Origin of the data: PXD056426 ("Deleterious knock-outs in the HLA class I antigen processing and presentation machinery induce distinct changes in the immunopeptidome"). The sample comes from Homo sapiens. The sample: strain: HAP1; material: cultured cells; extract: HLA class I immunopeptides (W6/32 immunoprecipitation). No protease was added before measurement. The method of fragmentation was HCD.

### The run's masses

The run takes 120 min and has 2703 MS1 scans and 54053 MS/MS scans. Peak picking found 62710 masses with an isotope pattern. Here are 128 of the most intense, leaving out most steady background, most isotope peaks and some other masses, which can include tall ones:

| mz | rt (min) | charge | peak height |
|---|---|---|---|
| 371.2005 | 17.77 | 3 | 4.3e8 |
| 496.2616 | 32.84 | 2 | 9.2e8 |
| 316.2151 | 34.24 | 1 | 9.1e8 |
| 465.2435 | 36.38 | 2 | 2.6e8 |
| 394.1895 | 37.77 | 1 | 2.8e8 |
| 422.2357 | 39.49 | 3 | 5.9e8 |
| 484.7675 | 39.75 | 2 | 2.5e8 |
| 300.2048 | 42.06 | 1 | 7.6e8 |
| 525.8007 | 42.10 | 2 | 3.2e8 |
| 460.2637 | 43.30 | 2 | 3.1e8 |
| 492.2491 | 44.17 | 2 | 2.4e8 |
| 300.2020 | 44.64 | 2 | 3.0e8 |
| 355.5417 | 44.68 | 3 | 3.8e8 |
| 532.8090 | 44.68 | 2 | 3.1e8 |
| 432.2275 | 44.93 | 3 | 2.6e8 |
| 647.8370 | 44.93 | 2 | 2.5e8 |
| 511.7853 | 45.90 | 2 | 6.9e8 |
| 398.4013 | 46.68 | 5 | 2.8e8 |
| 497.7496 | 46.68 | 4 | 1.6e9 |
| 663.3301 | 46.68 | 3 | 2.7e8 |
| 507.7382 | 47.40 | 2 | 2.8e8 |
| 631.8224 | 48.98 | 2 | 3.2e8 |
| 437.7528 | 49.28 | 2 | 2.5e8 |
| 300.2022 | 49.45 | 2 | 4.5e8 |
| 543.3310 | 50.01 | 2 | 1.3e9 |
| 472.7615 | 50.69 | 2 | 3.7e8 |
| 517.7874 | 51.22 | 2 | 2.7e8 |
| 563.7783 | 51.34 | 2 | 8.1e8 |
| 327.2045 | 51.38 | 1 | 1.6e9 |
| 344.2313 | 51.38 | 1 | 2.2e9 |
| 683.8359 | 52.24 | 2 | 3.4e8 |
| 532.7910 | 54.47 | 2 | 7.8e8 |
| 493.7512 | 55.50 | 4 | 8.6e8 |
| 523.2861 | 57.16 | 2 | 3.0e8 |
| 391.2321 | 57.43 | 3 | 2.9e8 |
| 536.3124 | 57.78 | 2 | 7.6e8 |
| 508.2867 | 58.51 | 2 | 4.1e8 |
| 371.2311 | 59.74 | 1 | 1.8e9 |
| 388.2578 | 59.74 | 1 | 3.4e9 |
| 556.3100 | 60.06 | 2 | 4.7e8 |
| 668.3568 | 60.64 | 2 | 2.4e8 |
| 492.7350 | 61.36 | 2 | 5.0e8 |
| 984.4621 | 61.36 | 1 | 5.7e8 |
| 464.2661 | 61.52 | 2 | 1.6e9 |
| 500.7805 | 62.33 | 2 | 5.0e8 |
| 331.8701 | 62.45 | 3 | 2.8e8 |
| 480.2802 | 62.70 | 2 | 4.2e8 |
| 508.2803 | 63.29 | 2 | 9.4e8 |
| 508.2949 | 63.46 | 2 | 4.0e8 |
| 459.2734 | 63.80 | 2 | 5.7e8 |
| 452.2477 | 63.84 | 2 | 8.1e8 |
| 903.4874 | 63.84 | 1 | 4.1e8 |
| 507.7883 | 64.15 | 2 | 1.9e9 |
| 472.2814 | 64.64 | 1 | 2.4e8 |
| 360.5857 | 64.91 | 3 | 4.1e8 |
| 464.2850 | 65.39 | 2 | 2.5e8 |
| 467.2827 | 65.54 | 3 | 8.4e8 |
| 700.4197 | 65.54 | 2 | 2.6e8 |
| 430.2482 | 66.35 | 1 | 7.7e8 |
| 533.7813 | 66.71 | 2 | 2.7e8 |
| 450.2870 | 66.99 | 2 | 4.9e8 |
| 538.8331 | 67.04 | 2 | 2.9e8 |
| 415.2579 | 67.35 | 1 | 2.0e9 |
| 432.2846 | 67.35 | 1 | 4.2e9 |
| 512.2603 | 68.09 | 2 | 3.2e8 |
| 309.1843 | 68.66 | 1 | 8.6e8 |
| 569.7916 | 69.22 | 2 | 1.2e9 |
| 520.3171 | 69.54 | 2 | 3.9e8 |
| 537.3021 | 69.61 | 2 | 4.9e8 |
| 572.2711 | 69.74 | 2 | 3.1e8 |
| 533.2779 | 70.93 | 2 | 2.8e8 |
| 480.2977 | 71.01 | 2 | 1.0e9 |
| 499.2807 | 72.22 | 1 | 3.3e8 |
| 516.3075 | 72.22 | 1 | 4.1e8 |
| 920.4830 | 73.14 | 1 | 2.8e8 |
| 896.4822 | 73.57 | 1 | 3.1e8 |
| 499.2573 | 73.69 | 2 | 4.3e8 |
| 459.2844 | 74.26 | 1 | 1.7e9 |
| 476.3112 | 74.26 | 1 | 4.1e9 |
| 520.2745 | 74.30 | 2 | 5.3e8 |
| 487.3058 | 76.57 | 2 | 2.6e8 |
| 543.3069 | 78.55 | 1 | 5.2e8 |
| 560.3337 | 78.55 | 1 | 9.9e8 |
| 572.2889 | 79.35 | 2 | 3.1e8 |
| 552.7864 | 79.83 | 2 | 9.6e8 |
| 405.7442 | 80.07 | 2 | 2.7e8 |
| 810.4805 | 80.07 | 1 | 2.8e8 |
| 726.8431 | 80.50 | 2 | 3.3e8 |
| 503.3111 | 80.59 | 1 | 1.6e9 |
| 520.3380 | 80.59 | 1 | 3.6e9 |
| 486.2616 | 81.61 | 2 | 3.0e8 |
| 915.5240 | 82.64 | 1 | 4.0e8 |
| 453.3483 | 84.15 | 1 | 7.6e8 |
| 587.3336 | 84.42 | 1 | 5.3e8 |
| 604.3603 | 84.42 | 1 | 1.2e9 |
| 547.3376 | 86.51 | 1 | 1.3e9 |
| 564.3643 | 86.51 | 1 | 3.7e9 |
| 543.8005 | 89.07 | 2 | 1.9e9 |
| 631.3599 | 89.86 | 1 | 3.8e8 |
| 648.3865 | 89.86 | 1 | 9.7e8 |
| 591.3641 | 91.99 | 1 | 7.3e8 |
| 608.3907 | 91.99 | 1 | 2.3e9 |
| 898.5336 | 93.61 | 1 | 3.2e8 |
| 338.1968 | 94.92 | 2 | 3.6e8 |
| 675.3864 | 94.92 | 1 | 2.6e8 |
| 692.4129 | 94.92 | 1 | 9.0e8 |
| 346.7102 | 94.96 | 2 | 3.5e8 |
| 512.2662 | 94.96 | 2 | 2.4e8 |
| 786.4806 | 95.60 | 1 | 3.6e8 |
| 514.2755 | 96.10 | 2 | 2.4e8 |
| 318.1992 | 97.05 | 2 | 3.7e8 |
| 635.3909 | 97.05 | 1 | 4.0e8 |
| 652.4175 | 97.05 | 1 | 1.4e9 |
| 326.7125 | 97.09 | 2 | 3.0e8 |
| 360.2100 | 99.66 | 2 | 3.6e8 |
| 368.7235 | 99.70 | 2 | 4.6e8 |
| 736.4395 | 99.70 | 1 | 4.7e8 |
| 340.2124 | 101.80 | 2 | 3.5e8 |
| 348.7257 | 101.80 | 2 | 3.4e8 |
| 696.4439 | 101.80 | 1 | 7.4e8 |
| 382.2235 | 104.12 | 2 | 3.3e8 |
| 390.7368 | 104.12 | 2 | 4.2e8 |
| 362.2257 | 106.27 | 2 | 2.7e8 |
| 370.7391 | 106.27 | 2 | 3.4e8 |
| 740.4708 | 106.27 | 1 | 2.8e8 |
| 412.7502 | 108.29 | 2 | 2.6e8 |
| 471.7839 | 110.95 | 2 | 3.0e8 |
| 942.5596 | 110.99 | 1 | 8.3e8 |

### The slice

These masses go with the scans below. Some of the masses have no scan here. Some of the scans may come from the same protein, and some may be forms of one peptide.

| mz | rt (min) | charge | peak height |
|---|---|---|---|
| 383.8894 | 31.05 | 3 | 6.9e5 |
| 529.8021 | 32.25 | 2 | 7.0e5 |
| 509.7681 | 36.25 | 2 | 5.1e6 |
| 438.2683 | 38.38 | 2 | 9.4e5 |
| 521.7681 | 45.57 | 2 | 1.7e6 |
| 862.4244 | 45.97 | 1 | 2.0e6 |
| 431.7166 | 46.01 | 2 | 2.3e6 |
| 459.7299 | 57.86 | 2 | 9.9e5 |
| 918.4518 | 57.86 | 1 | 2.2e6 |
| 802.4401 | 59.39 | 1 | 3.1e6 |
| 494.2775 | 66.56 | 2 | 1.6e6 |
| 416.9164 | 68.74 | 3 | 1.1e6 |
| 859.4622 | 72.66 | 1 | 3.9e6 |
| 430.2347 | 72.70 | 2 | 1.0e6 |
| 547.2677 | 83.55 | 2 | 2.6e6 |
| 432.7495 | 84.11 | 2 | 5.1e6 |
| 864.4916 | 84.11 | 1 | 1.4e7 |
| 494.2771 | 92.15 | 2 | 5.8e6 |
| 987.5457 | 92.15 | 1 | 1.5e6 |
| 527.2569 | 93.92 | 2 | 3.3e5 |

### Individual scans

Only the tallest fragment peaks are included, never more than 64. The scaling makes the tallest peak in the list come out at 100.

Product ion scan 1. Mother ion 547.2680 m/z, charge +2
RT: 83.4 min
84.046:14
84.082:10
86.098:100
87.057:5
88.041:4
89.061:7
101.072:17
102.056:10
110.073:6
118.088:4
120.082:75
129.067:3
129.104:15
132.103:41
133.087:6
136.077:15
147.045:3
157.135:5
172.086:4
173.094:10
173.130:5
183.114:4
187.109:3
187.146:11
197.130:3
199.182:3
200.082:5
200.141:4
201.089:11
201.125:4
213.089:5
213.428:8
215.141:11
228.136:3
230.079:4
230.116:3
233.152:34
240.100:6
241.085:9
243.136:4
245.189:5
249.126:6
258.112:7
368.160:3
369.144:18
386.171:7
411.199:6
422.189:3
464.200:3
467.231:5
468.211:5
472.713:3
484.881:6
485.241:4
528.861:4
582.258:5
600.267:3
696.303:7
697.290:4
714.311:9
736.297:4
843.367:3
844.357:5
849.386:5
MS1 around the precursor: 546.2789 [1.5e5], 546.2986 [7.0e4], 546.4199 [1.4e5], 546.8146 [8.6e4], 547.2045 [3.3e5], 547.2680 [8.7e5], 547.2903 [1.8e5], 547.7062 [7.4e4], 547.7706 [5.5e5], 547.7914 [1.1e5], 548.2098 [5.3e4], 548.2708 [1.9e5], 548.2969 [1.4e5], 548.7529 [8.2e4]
Ions assigned: 132.103 -> y1 +L | 233.152 -> y2 +T | 258.112 -> b2 +QE | 386.171 -> b3 +Q | 485.241 -> b4 +V | 600.267 -> b5 +D | 714.311 -> b6 +N | 215.141 -> y2-H2O | 240.100 -> b2-H2O | 241.085 -> b2-NH3 | 368.160 -> b3-H2O | 369.144 -> b3-NH3 | 467.231 -> b4-H2O | 468.211 -> b4-NH3 | 582.258 -> b5-H2O | 696.303 -> b6-H2O | 697.290 -> b6-NH3 | 843.367 -> b7-H2O | 844.357 -> b7-NH3 | 101.072 -> a1 | 230.116 -> a2 | 200.141 -> QV-CO internal | 228.136 -> QV internal | 230.079 -> DN internal | 249.126 -> FT internal | 84.046 -> imm. E-H2O | 86.098 -> imm. L/I | 87.057 -> imm. N | 88.041 -> imm. D | 102.056 -> imm. E | 120.082 -> imm. F
Candidate: QEQVDNFTL (confidence 99%)

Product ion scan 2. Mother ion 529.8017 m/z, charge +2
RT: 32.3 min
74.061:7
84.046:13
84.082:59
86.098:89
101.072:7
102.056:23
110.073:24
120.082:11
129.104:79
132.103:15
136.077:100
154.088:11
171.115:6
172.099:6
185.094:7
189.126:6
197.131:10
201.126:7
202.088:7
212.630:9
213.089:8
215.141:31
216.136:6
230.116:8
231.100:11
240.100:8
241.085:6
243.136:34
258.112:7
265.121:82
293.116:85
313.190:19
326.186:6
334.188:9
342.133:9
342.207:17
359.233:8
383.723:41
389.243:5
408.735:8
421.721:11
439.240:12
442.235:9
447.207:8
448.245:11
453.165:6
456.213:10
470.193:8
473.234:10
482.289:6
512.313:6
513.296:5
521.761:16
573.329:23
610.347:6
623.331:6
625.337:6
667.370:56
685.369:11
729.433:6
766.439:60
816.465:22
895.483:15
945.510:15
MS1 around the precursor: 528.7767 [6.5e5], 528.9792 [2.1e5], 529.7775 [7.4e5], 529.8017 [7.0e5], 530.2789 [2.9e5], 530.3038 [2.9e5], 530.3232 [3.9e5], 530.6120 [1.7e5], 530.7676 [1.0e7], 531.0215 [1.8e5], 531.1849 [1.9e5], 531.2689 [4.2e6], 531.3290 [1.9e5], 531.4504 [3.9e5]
Ions assigned: 189.126 -> y2 +LG | 389.243 -> y4 +LS | 573.329 -> y6 +PS | 729.433 -> y7 +R | 816.465 -> y8 +S | 408.735 -> y8++ | 945.510 -> y9 +E | 243.136 -> b2 +LE | 171.115 -> y2-H2O | 215.141 -> a2 | 84.046 -> imm. E-H2O | 86.098 -> imm. L/I | 102.056 -> imm. E
Candidate: LESRPSLSLG (confidence 70%); or IESPRSEKL (confidence 15%)
More than one sequence is compatible with the scan.
Another precursor seems to contribute: YEVGQRHGL [z=2] - 132.103 -> y1 | 293.116 -> b2 | 326.186 -> y3 | 482.289 -> y4 | 610.347 -> y5 | 667.370 -> y6 | 766.439 -> y7 | 895.483 -> y8

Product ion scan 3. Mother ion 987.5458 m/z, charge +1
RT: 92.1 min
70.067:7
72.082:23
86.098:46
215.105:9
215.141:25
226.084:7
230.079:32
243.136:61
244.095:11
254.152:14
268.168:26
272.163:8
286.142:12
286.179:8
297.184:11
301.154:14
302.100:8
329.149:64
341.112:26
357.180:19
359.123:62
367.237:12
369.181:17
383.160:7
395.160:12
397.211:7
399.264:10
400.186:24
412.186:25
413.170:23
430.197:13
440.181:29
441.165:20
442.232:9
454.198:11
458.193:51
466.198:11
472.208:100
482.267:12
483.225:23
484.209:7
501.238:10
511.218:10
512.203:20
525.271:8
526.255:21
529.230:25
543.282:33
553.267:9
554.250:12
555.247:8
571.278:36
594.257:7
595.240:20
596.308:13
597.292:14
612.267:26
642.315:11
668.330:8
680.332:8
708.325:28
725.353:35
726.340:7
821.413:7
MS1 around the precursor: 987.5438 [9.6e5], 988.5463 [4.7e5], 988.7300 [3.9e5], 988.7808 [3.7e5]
Ions assigned: 243.136 -> b2 +IE | 357.180 -> b3 +N | 472.208 -> b4 +D | 571.278 -> b5 +V | 642.315 -> b6 +A | 399.264 -> y4-H2O | 454.198 -> b4-H2O | 553.267 -> b5-H2O | 554.250 -> b5-NH3 | 725.353 -> b7-H2O | 726.340 -> b7-NH3 | 215.141 -> a2 | 543.282 -> a5 | 254.152 -> VAT-H2O internal | 268.168 -> ATI-H2O internal | 272.163 -> VAT internal | 286.142 -> DVA internal | 286.179 -> ATI internal | 329.149 -> NDV internal | 341.112 -> END-H2O internal | 359.123 -> END internal | 400.186 -> NDVA internal | 458.193 -> ENDV internal | 72.082 -> imm. V | 86.098 -> imm. L/I | 555.247 -> b5-NH3 iso1
Candidate: IENDVATIL (confidence 99%)

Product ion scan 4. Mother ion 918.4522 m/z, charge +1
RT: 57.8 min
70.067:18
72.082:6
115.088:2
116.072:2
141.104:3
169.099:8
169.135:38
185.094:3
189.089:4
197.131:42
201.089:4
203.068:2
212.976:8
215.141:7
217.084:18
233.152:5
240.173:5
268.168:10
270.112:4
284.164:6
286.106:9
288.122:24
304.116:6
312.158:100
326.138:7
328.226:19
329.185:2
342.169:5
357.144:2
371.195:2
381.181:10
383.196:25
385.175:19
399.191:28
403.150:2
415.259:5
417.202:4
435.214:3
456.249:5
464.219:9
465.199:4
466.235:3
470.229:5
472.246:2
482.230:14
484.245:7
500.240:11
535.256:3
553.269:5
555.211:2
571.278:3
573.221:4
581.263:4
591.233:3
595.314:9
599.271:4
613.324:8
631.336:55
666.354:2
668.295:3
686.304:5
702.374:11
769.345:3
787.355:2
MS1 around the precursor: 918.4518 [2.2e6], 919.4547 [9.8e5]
Ions assigned: 233.152 -> y2 +TL | 435.214 -> y4 +DS | 631.336 -> y6 +PV | 702.374 -> y7 +A | 217.084 -> b2 +SE | 288.122 -> b3 +A | 385.175 -> b4 +P | 484.245 -> b5 +V | 599.271 -> b6 +D | 686.304 -> b7 +S | 787.355 -> b8 +T | 215.141 -> y2-H2O | 417.202 -> y4-H2O | 613.324 -> y6-H2O | 466.235 -> b5-H2O | 581.263 -> b6-H2O | 668.295 -> b7-H2O | 769.345 -> b8-H2O | 189.089 -> a2 | 456.249 -> a5 | 571.278 -> a6 | 268.168 -> APV internal | 286.106 -> DST-H2O internal | 304.116 -> DST internal | 312.158 -> PVD internal | 383.196 -> APVD internal | 399.191 -> PVDS internal | 500.240 -> PVDST internal | 70.067 -> imm. P | 72.082 -> imm. V
Candidate: SEAPVDSTL (confidence 99%)

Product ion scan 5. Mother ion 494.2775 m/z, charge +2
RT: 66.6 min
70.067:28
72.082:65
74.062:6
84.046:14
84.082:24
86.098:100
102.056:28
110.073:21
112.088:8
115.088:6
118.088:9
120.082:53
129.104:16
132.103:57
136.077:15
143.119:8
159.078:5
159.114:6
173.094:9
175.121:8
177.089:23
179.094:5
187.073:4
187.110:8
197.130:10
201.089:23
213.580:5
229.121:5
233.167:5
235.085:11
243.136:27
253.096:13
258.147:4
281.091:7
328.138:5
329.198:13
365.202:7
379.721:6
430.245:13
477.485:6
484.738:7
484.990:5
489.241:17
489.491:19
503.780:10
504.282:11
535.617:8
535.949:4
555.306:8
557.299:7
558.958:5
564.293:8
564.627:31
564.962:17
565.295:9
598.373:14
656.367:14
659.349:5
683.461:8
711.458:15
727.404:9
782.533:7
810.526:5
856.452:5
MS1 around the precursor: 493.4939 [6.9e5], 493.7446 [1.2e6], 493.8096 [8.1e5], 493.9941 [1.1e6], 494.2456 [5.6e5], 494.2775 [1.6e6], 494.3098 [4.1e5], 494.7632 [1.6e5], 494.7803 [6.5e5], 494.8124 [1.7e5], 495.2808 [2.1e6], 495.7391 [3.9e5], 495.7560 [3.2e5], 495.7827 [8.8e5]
Ions assigned: 132.103 -> y1 +L | 258.147 -> b2 +KE | 557.299 -> b5 +EIG | 656.367 -> b6 +V | 727.404 -> b7 +A | 856.452 -> b8 +E | 243.136 -> y2-H2O | 72.082 -> imm. V | 84.046 -> imm. E-H2O | 84.082 -> imm. K-NH3 | 86.098 -> imm. L/I | 102.056 -> imm. E
Candidate: KEEIGVAEL (confidence 95%); or KELQVEEI (confidence 5%)
More than one sequence is compatible with the scan.

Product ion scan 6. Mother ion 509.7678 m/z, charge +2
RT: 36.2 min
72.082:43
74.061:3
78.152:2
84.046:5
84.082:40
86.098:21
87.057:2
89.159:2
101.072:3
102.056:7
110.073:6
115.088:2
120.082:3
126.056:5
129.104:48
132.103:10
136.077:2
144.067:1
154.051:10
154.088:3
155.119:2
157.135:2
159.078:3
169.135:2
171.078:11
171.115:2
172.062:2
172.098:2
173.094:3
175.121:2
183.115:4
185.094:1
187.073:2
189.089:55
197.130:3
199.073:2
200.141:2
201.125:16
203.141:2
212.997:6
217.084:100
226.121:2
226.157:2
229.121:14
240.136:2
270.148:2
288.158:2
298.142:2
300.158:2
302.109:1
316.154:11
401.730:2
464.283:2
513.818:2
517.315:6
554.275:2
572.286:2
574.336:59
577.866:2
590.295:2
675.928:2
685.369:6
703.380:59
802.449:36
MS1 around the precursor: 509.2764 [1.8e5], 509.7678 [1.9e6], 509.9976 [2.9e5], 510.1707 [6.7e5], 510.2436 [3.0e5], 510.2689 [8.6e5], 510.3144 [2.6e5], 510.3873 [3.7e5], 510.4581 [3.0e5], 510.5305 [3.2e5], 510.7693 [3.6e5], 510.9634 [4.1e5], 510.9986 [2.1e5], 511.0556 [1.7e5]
Ions assigned: 132.103 -> y1 +L | 203.141 -> y2 +A | 517.315 -> y5 +GRT | 574.336 -> y6 +G | 703.380 -> y7 +E | 802.449 -> y8 +V | 401.730 -> y8++ | 217.084 -> b2 +SE | 316.154 -> b3 +V | 685.369 -> y7-H2O | 199.073 -> b2-H2O | 298.142 -> b3-H2O | 189.089 -> a2 | 288.158 -> a3 | 159.078 -> EG-CO internal | 173.094 -> TA internal | 187.073 -> EG internal | 201.125 -> EV-CO internal | 229.121 -> EV internal | 72.082 -> imm. V | 74.061 -> imm. T | 84.046 -> imm. E-H2O | 86.098 -> imm. L/I | 102.056 -> imm. E
Candidate: SEVEGGRTAL (confidence 99%)

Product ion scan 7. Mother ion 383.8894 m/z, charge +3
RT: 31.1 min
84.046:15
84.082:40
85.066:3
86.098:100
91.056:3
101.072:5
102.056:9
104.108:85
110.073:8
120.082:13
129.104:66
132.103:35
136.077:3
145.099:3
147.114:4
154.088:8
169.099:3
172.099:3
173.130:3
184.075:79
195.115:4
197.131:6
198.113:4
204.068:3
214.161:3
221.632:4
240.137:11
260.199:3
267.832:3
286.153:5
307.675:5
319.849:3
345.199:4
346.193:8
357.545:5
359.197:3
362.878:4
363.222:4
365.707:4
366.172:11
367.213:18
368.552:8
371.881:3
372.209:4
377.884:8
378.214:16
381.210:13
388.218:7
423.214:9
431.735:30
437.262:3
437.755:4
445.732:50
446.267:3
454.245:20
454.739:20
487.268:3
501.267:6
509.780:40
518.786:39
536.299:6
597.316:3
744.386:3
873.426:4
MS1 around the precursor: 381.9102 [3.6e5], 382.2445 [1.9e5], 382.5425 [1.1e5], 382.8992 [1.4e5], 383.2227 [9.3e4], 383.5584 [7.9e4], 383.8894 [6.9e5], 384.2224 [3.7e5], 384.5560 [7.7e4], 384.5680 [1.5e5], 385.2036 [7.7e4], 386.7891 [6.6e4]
Ions assigned: 132.103 -> y1 +L | 260.199 -> y2 +K | 286.153 -> b2 +RE | 221.632 -> b3++ +R | 307.675 -> b5++ +AT | 381.210 -> b6++ +F | 445.732 -> b7++ +E | 509.780 -> b8++ +K | 346.193 -> y6-NH3++ | 597.316 -> b5-NH3 | 744.386 -> b6-NH3 | 873.426 -> b7-NH3 | 501.267 -> b8-NH3++ | 377.884 -> p-H2O+++ | 378.214 -> p-NH3+++ | 84.046 -> imm. E-H2O | 84.082 -> imm. K-NH3 | 86.098 -> imm. L/I | 102.056 -> imm. E | 120.082 -> imm. F
Candidate: RERATFEKL (confidence 99%)

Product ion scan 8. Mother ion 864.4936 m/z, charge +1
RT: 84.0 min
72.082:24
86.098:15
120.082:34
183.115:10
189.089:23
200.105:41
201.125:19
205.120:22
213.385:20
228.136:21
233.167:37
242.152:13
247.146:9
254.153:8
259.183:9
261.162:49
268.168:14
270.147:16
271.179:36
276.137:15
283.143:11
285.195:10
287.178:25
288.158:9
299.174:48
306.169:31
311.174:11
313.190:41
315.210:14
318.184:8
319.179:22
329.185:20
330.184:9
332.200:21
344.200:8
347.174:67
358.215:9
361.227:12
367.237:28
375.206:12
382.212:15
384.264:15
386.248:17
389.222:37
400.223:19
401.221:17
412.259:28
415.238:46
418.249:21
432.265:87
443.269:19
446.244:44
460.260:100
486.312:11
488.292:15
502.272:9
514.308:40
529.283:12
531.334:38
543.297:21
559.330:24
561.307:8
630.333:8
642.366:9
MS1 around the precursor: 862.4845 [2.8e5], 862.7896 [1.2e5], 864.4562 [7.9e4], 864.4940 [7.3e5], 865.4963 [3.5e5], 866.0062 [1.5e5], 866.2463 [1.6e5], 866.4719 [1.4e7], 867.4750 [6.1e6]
Ions assigned: 205.120 -> y2 +SV | 306.169 -> y3 +T | 261.162 -> b2 +FL | 332.200 -> b3 +A | 389.222 -> b4 +G | 460.260 -> b5 +A | 559.330 -> b6 +V | 288.158 -> y3-H2O | 642.366 -> b7-H2O | 233.167 -> a2 | 361.227 -> a4 | 432.265 -> a5 | 531.334 -> a6 | 200.105 -> AGA internal | 228.136 -> GAV internal | 242.152 -> LAG internal | 299.174 -> AGAV internal | 313.190 -> LAGA internal | 329.185 -> GAVT internal | 72.082 -> imm. V | 86.098 -> imm. L/I | 120.082 -> imm. F | 330.184 -> GAVT internal iso1
Candidate: FLAGAVTSV (confidence 98%)

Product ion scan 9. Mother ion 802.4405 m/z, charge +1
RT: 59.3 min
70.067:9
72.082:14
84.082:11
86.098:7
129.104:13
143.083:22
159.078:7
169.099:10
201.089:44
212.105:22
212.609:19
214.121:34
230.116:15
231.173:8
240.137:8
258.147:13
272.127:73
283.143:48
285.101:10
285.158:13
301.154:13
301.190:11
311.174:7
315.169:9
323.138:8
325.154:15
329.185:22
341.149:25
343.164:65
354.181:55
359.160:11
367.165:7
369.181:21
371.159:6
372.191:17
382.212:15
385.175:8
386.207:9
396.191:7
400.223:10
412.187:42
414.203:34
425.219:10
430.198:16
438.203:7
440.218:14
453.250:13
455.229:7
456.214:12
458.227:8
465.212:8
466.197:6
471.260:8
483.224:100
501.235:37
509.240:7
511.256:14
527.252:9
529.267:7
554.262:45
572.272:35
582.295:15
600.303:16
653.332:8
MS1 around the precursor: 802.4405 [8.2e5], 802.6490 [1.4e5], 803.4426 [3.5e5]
Ions assigned: 231.173 -> y2 +LV | 230.116 -> b2 +TQ | 301.154 -> b3 +A | 372.191 -> b4 +A | 501.235 -> b5 +E | 572.272 -> b6 +A | 354.181 -> b4-H2O | 483.224 -> b5-H2O | 554.262 -> b6-H2O | 272.127 -> AAE internal | 343.164 -> AAEA internal | 72.082 -> imm. V | 86.098 -> imm. L/I
Candidate: TQAAEALV (confidence 70%); or AAAEASAVL (confidence 15%)
More than one sequence is compatible with the scan.

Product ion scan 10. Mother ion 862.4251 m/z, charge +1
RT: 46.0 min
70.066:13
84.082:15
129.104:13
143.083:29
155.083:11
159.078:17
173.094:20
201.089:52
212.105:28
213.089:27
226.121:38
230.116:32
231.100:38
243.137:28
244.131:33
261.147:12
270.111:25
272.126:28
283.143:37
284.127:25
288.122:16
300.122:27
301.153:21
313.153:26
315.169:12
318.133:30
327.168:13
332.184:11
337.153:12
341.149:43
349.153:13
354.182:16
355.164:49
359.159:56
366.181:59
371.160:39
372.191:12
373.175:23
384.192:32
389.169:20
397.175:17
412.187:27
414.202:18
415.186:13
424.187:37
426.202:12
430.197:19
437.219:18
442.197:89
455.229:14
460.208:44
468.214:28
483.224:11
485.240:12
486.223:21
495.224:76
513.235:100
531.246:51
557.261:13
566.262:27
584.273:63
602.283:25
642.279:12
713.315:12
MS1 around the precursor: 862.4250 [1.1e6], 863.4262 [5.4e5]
Ions assigned: 261.147 -> y2 +EL | 332.184 -> y3 +A | 143.083 -> b2 +AA | 244.131 -> b3 +T | 373.175 -> b4 +E | 460.208 -> b5 +S | 531.246 -> b6 +A | 602.283 -> b7 +A | 243.137 -> y2-H2O | 355.164 -> b4-H2O | 442.197 -> b5-H2O | 513.235 -> b6-H2O | 584.273 -> b7-H2O | 713.315 -> b8-H2O | 212.105 -> SAA-H2O internal | 230.116 -> SAA internal | 270.111 -> ESA-H2O internal | 272.126 -> AAE internal | 288.122 -> ESA internal | 300.122 -> TES-H2O internal | 318.133 -> TES internal | 359.159 -> ESAA internal | 389.169 -> ATES internal
Candidate: AATESAAEL (confidence 99%)

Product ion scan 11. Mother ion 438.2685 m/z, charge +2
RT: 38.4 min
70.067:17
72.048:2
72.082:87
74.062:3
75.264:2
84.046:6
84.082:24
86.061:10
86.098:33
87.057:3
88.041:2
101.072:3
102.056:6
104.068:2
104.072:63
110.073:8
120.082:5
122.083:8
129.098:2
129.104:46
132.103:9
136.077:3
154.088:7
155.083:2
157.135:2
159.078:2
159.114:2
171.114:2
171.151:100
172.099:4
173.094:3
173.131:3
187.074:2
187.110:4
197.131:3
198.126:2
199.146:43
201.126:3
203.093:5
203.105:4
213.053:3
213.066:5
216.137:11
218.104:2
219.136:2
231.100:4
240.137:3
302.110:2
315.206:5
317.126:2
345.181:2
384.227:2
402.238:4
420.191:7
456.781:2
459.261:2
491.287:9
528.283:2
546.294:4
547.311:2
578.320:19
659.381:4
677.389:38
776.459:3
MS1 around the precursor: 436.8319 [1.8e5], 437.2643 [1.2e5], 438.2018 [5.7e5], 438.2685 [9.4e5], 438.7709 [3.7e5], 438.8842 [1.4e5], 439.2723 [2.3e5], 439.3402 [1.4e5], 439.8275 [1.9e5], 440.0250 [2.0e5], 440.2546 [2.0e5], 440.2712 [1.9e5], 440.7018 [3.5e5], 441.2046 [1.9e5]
Ions assigned: 132.103 -> y1 +L | 219.136 -> y2 +S | 491.287 -> y5 +KSG | 578.320 -> y6 +S | 677.389 -> y7 +V | 776.459 -> y8 +V | 199.146 -> b2 +VV | 201.126 -> y2-H2O | 345.181 -> y4-H2O | 659.381 -> y7-H2O | 171.151 -> a2 | 159.114 -> VS-CO internal | 187.110 -> VS internal | 198.126 -> SK-H2O internal | 216.137 -> SK internal | 315.206 -> VSK internal | 402.238 -> VSKS internal | 72.082 -> imm. V | 84.082 -> imm. K-NH3 | 86.098 -> imm. L/I
Candidate: VVVSKSGSL (confidence 99%)

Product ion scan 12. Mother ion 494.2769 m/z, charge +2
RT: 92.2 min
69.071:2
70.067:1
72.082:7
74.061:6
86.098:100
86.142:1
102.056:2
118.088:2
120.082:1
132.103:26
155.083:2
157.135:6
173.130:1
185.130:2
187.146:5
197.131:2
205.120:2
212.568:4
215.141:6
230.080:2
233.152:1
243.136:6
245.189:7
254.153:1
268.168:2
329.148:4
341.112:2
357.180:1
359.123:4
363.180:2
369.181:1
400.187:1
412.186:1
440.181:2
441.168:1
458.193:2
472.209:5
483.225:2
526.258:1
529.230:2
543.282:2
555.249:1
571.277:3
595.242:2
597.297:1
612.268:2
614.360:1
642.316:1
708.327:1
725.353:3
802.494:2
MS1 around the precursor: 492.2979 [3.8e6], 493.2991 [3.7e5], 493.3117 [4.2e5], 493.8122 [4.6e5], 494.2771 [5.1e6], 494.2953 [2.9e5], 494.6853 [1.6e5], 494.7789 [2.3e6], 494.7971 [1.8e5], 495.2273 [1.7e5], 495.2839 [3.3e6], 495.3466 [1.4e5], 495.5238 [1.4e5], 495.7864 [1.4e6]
The same neutral mass as scan 3, in a different charge state and at about the same time. Shared peaks include scan 3's b2, b3, b4, b5 and b6.
Ions assigned: 132.103 -> y1 +L | 245.189 -> y2 +I | 243.136 -> b2 +IE | 357.180 -> b3 +N | 472.209 -> b4 +D | 571.277 -> b5 +V | 642.316 -> b6 +A | 725.353 -> b7-H2O | 215.141 -> a2 | 543.282 -> a5 | 230.080 -> ND internal | 329.148 -> NDV internal | 341.112 -> END-H2O internal | 359.123 -> END internal | 400.187 -> NDVA internal | 458.193 -> ENDV internal | 72.082 -> imm. V | 74.061 -> imm. T | 86.098 -> imm. L/I | 102.056 -> imm. E
Candidate: IENDVATIL (confidence 99%)

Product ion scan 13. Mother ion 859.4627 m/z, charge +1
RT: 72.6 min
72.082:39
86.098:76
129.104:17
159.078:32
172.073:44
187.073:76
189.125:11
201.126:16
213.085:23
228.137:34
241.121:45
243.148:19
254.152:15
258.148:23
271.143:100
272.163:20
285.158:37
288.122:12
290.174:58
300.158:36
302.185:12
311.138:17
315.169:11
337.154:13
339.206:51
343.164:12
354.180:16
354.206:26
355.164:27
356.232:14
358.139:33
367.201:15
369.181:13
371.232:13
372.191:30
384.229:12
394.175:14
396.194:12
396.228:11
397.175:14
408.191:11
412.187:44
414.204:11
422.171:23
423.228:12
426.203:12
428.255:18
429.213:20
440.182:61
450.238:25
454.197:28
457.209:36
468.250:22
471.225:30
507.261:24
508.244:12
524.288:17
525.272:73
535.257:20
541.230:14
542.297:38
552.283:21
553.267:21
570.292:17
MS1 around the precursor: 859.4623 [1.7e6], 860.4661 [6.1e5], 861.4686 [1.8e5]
Ions assigned: 189.125 -> y2 +GL | 290.174 -> y3 +T | 187.073 -> b2 +GE | 300.158 -> b3 +I | 414.204 -> b4 +N | 471.225 -> b5 +G | 570.292 -> b6 +V | 371.232 -> y4-H2O | 428.255 -> y5-H2O | 542.297 -> y6-H2O | 396.194 -> b4-H2O | 397.175 -> b4-NH3 | 454.197 -> b5-NH3 | 552.283 -> b6-H2O | 553.267 -> b6-NH3 | 159.078 -> a2 | 272.163 -> a3 | 258.148 -> GVT internal | 271.143 -> NGV internal | 285.158 -> ING internal | 315.169 -> GVTG internal | 372.191 -> NGVT internal | 384.229 -> INGV internal | 72.082 -> imm. V | 86.098 -> imm. L/I
Candidate: GEINGVTGL (confidence 99%)

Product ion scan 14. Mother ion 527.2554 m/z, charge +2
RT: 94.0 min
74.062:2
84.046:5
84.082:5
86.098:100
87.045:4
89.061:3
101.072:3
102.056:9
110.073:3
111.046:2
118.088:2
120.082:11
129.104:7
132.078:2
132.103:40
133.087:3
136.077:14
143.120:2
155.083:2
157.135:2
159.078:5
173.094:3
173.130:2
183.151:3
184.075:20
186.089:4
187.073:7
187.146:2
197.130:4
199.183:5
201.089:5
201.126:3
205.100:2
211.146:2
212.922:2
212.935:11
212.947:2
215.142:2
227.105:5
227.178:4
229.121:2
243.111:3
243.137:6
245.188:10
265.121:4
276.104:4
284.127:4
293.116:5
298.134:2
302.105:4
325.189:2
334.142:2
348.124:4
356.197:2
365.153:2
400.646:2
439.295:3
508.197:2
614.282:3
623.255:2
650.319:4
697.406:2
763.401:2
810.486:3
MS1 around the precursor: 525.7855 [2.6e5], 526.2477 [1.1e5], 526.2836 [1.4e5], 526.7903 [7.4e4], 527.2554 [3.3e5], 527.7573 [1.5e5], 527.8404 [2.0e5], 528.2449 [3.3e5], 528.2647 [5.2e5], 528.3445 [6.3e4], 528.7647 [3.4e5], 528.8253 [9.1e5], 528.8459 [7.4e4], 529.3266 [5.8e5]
Ions assigned: 132.103 -> y1 +L | 245.188 -> y2 +L | 201.089 -> b2 +AE | 348.124 -> b3 +M[+15.9949] | 623.255 -> b5 +QF | 227.178 -> y2-H2O | 284.127 -> b3-CH4SO | 173.094 -> a2 | 159.078 -> GE-CO internal | 187.073 -> GE internal | 205.100 -> FG internal | 215.142 -> EL-CO internal | 243.137 -> EL internal | 276.104 -> M[+15.9949]Q internal | 334.142 -> FGE internal | 84.046 -> imm. E-H2O | 86.098 -> imm. L/I | 101.072 -> imm. Q | 102.056 -> imm. E | 120.082 -> imm. F
Candidate: AEM[+15.9949]QFGELL (confidence 99%)

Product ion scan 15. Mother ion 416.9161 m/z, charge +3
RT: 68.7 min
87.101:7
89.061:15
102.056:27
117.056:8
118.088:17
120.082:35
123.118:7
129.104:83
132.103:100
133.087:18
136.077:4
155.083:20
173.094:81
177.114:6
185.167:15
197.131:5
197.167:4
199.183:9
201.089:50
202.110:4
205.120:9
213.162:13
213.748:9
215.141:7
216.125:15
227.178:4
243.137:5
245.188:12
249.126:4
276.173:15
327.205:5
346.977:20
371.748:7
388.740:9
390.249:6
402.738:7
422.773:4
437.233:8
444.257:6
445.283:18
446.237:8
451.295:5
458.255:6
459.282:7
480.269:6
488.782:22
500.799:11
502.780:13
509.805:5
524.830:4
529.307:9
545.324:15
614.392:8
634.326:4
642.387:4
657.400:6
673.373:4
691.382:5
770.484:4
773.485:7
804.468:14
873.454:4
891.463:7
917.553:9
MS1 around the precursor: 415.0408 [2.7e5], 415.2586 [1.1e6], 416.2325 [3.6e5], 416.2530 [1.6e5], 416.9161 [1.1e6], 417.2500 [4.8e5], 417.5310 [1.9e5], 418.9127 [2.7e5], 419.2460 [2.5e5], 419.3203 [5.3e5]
Ions assigned: 132.103 -> y1 +L | 245.188 -> y2 +L | 773.485 -> y7 | 451.295 -> y8++ +K | 524.830 -> y9++ +F | 201.089 -> b2 +AE | 634.326 -> b6 | 891.463 -> b8 +KE | 446.237 -> b8++ | 502.780 -> b9++ +I | 227.178 -> y2-H2O | 873.454 -> b8-H2O | 437.233 -> b8-H2O++ | 173.094 -> a2 | 102.056 -> imm. E | 120.082 -> imm. F
Candidate: AEFKASKEILL (confidence 99%)

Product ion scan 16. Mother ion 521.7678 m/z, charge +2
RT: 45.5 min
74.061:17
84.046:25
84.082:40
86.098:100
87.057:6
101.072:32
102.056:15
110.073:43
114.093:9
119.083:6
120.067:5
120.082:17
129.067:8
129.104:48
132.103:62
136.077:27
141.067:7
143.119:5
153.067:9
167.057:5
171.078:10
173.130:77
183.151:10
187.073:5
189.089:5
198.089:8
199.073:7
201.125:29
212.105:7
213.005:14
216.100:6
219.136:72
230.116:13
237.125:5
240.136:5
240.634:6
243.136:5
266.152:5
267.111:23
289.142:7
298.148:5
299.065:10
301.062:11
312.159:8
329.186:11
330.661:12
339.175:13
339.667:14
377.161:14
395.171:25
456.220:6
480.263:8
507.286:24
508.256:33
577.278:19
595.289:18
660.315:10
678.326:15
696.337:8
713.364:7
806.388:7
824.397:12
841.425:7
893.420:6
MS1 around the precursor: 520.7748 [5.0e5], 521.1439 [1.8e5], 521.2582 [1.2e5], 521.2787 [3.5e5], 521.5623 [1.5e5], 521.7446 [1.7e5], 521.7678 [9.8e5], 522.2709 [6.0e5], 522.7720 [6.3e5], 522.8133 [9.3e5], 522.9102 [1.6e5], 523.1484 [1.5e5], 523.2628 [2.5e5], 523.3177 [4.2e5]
Ions assigned: 132.103 -> y1 +L | 219.136 -> y2 +S | 267.111 -> b2 +HE | 395.171 -> b3 +Q | 508.256 -> b4 +L | 595.289 -> b5 +S | 298.148 -> b5++ | 696.337 -> b6 +T | 824.397 -> b7 +Q | 456.220 -> b8++ +S | 114.093 -> y1-H2O | 201.125 -> y2-H2O | 329.186 -> y3-H2O | 377.161 -> b3-H2O | 577.278 -> b5-H2O | 289.142 -> b5-H2O++ | 678.326 -> b6-H2O | 339.667 -> b6-H2O++ | 806.388 -> b7-H2O | 893.420 -> b8-H2O | 480.263 -> a4 | 171.078 -> ST-H2O internal | 189.089 -> ST internal | 198.089 -> QS-H2O internal | 212.105 -> TQ-H2O internal | 216.100 -> QS internal | 230.116 -> TQ internal | 74.061 -> imm. T | 84.046 -> imm. E-H2O | 86.098 -> imm. L/I | 101.072 -> imm. Q | 102.056 -> imm. E | 110.073 -> imm. H
Candidate: HEQLSTQSL (confidence 99%)

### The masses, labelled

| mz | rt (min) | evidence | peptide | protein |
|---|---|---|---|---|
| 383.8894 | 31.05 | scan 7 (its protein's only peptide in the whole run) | RERATFEKL | ANKZF1 (rests on one peptide) |
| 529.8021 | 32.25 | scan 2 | LESRPSLSLG (uncertain) | - |
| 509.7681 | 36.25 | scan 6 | SEVEGGRTAL | CLASP1 |
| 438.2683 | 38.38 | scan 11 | VVVSKSGSL | NOLC1 |
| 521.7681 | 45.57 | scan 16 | HEQLSTQSL | CLTC |
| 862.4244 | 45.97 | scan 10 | AATESAAEL | YDJC |
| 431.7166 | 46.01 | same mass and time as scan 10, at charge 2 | AATESAAEL | YDJC |
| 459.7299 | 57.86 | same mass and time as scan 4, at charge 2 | SEAPVDSTL | QSER1 |
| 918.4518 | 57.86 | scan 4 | SEAPVDSTL | QSER1 |
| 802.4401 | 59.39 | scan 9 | TQAAEALV (uncertain) | - |
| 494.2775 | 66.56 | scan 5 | KEEIGVAEL | SCAP |
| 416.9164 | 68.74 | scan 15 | AEFKASKEILL | ASPM |
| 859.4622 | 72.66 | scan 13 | GEINGVTGL | ITSN2 |
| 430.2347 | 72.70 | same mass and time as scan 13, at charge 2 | GEINGVTGL | ITSN2 |
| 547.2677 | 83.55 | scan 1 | QEQVDNFTL | IMMT |
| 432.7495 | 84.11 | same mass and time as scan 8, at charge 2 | FLAGAVTSV | YDJC |
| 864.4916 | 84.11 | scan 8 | FLAGAVTSV | YDJC |
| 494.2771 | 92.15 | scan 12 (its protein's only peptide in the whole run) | IENDVATIL | WASF1 (rests on one peptide) |
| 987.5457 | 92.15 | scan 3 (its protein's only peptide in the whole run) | IENDVATIL | WASF1 (rests on one peptide) |
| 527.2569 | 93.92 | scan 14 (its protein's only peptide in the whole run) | AEM[+15.9949]QFGELL | TRIM16 (rests on one peptide) |

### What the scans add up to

- Scans 8 and 10: 2 peptides of Carbohydrate deacetylase (YDJC, A8MPS7). These scans cover residues 29-37 and 44-52 of its 323 residues.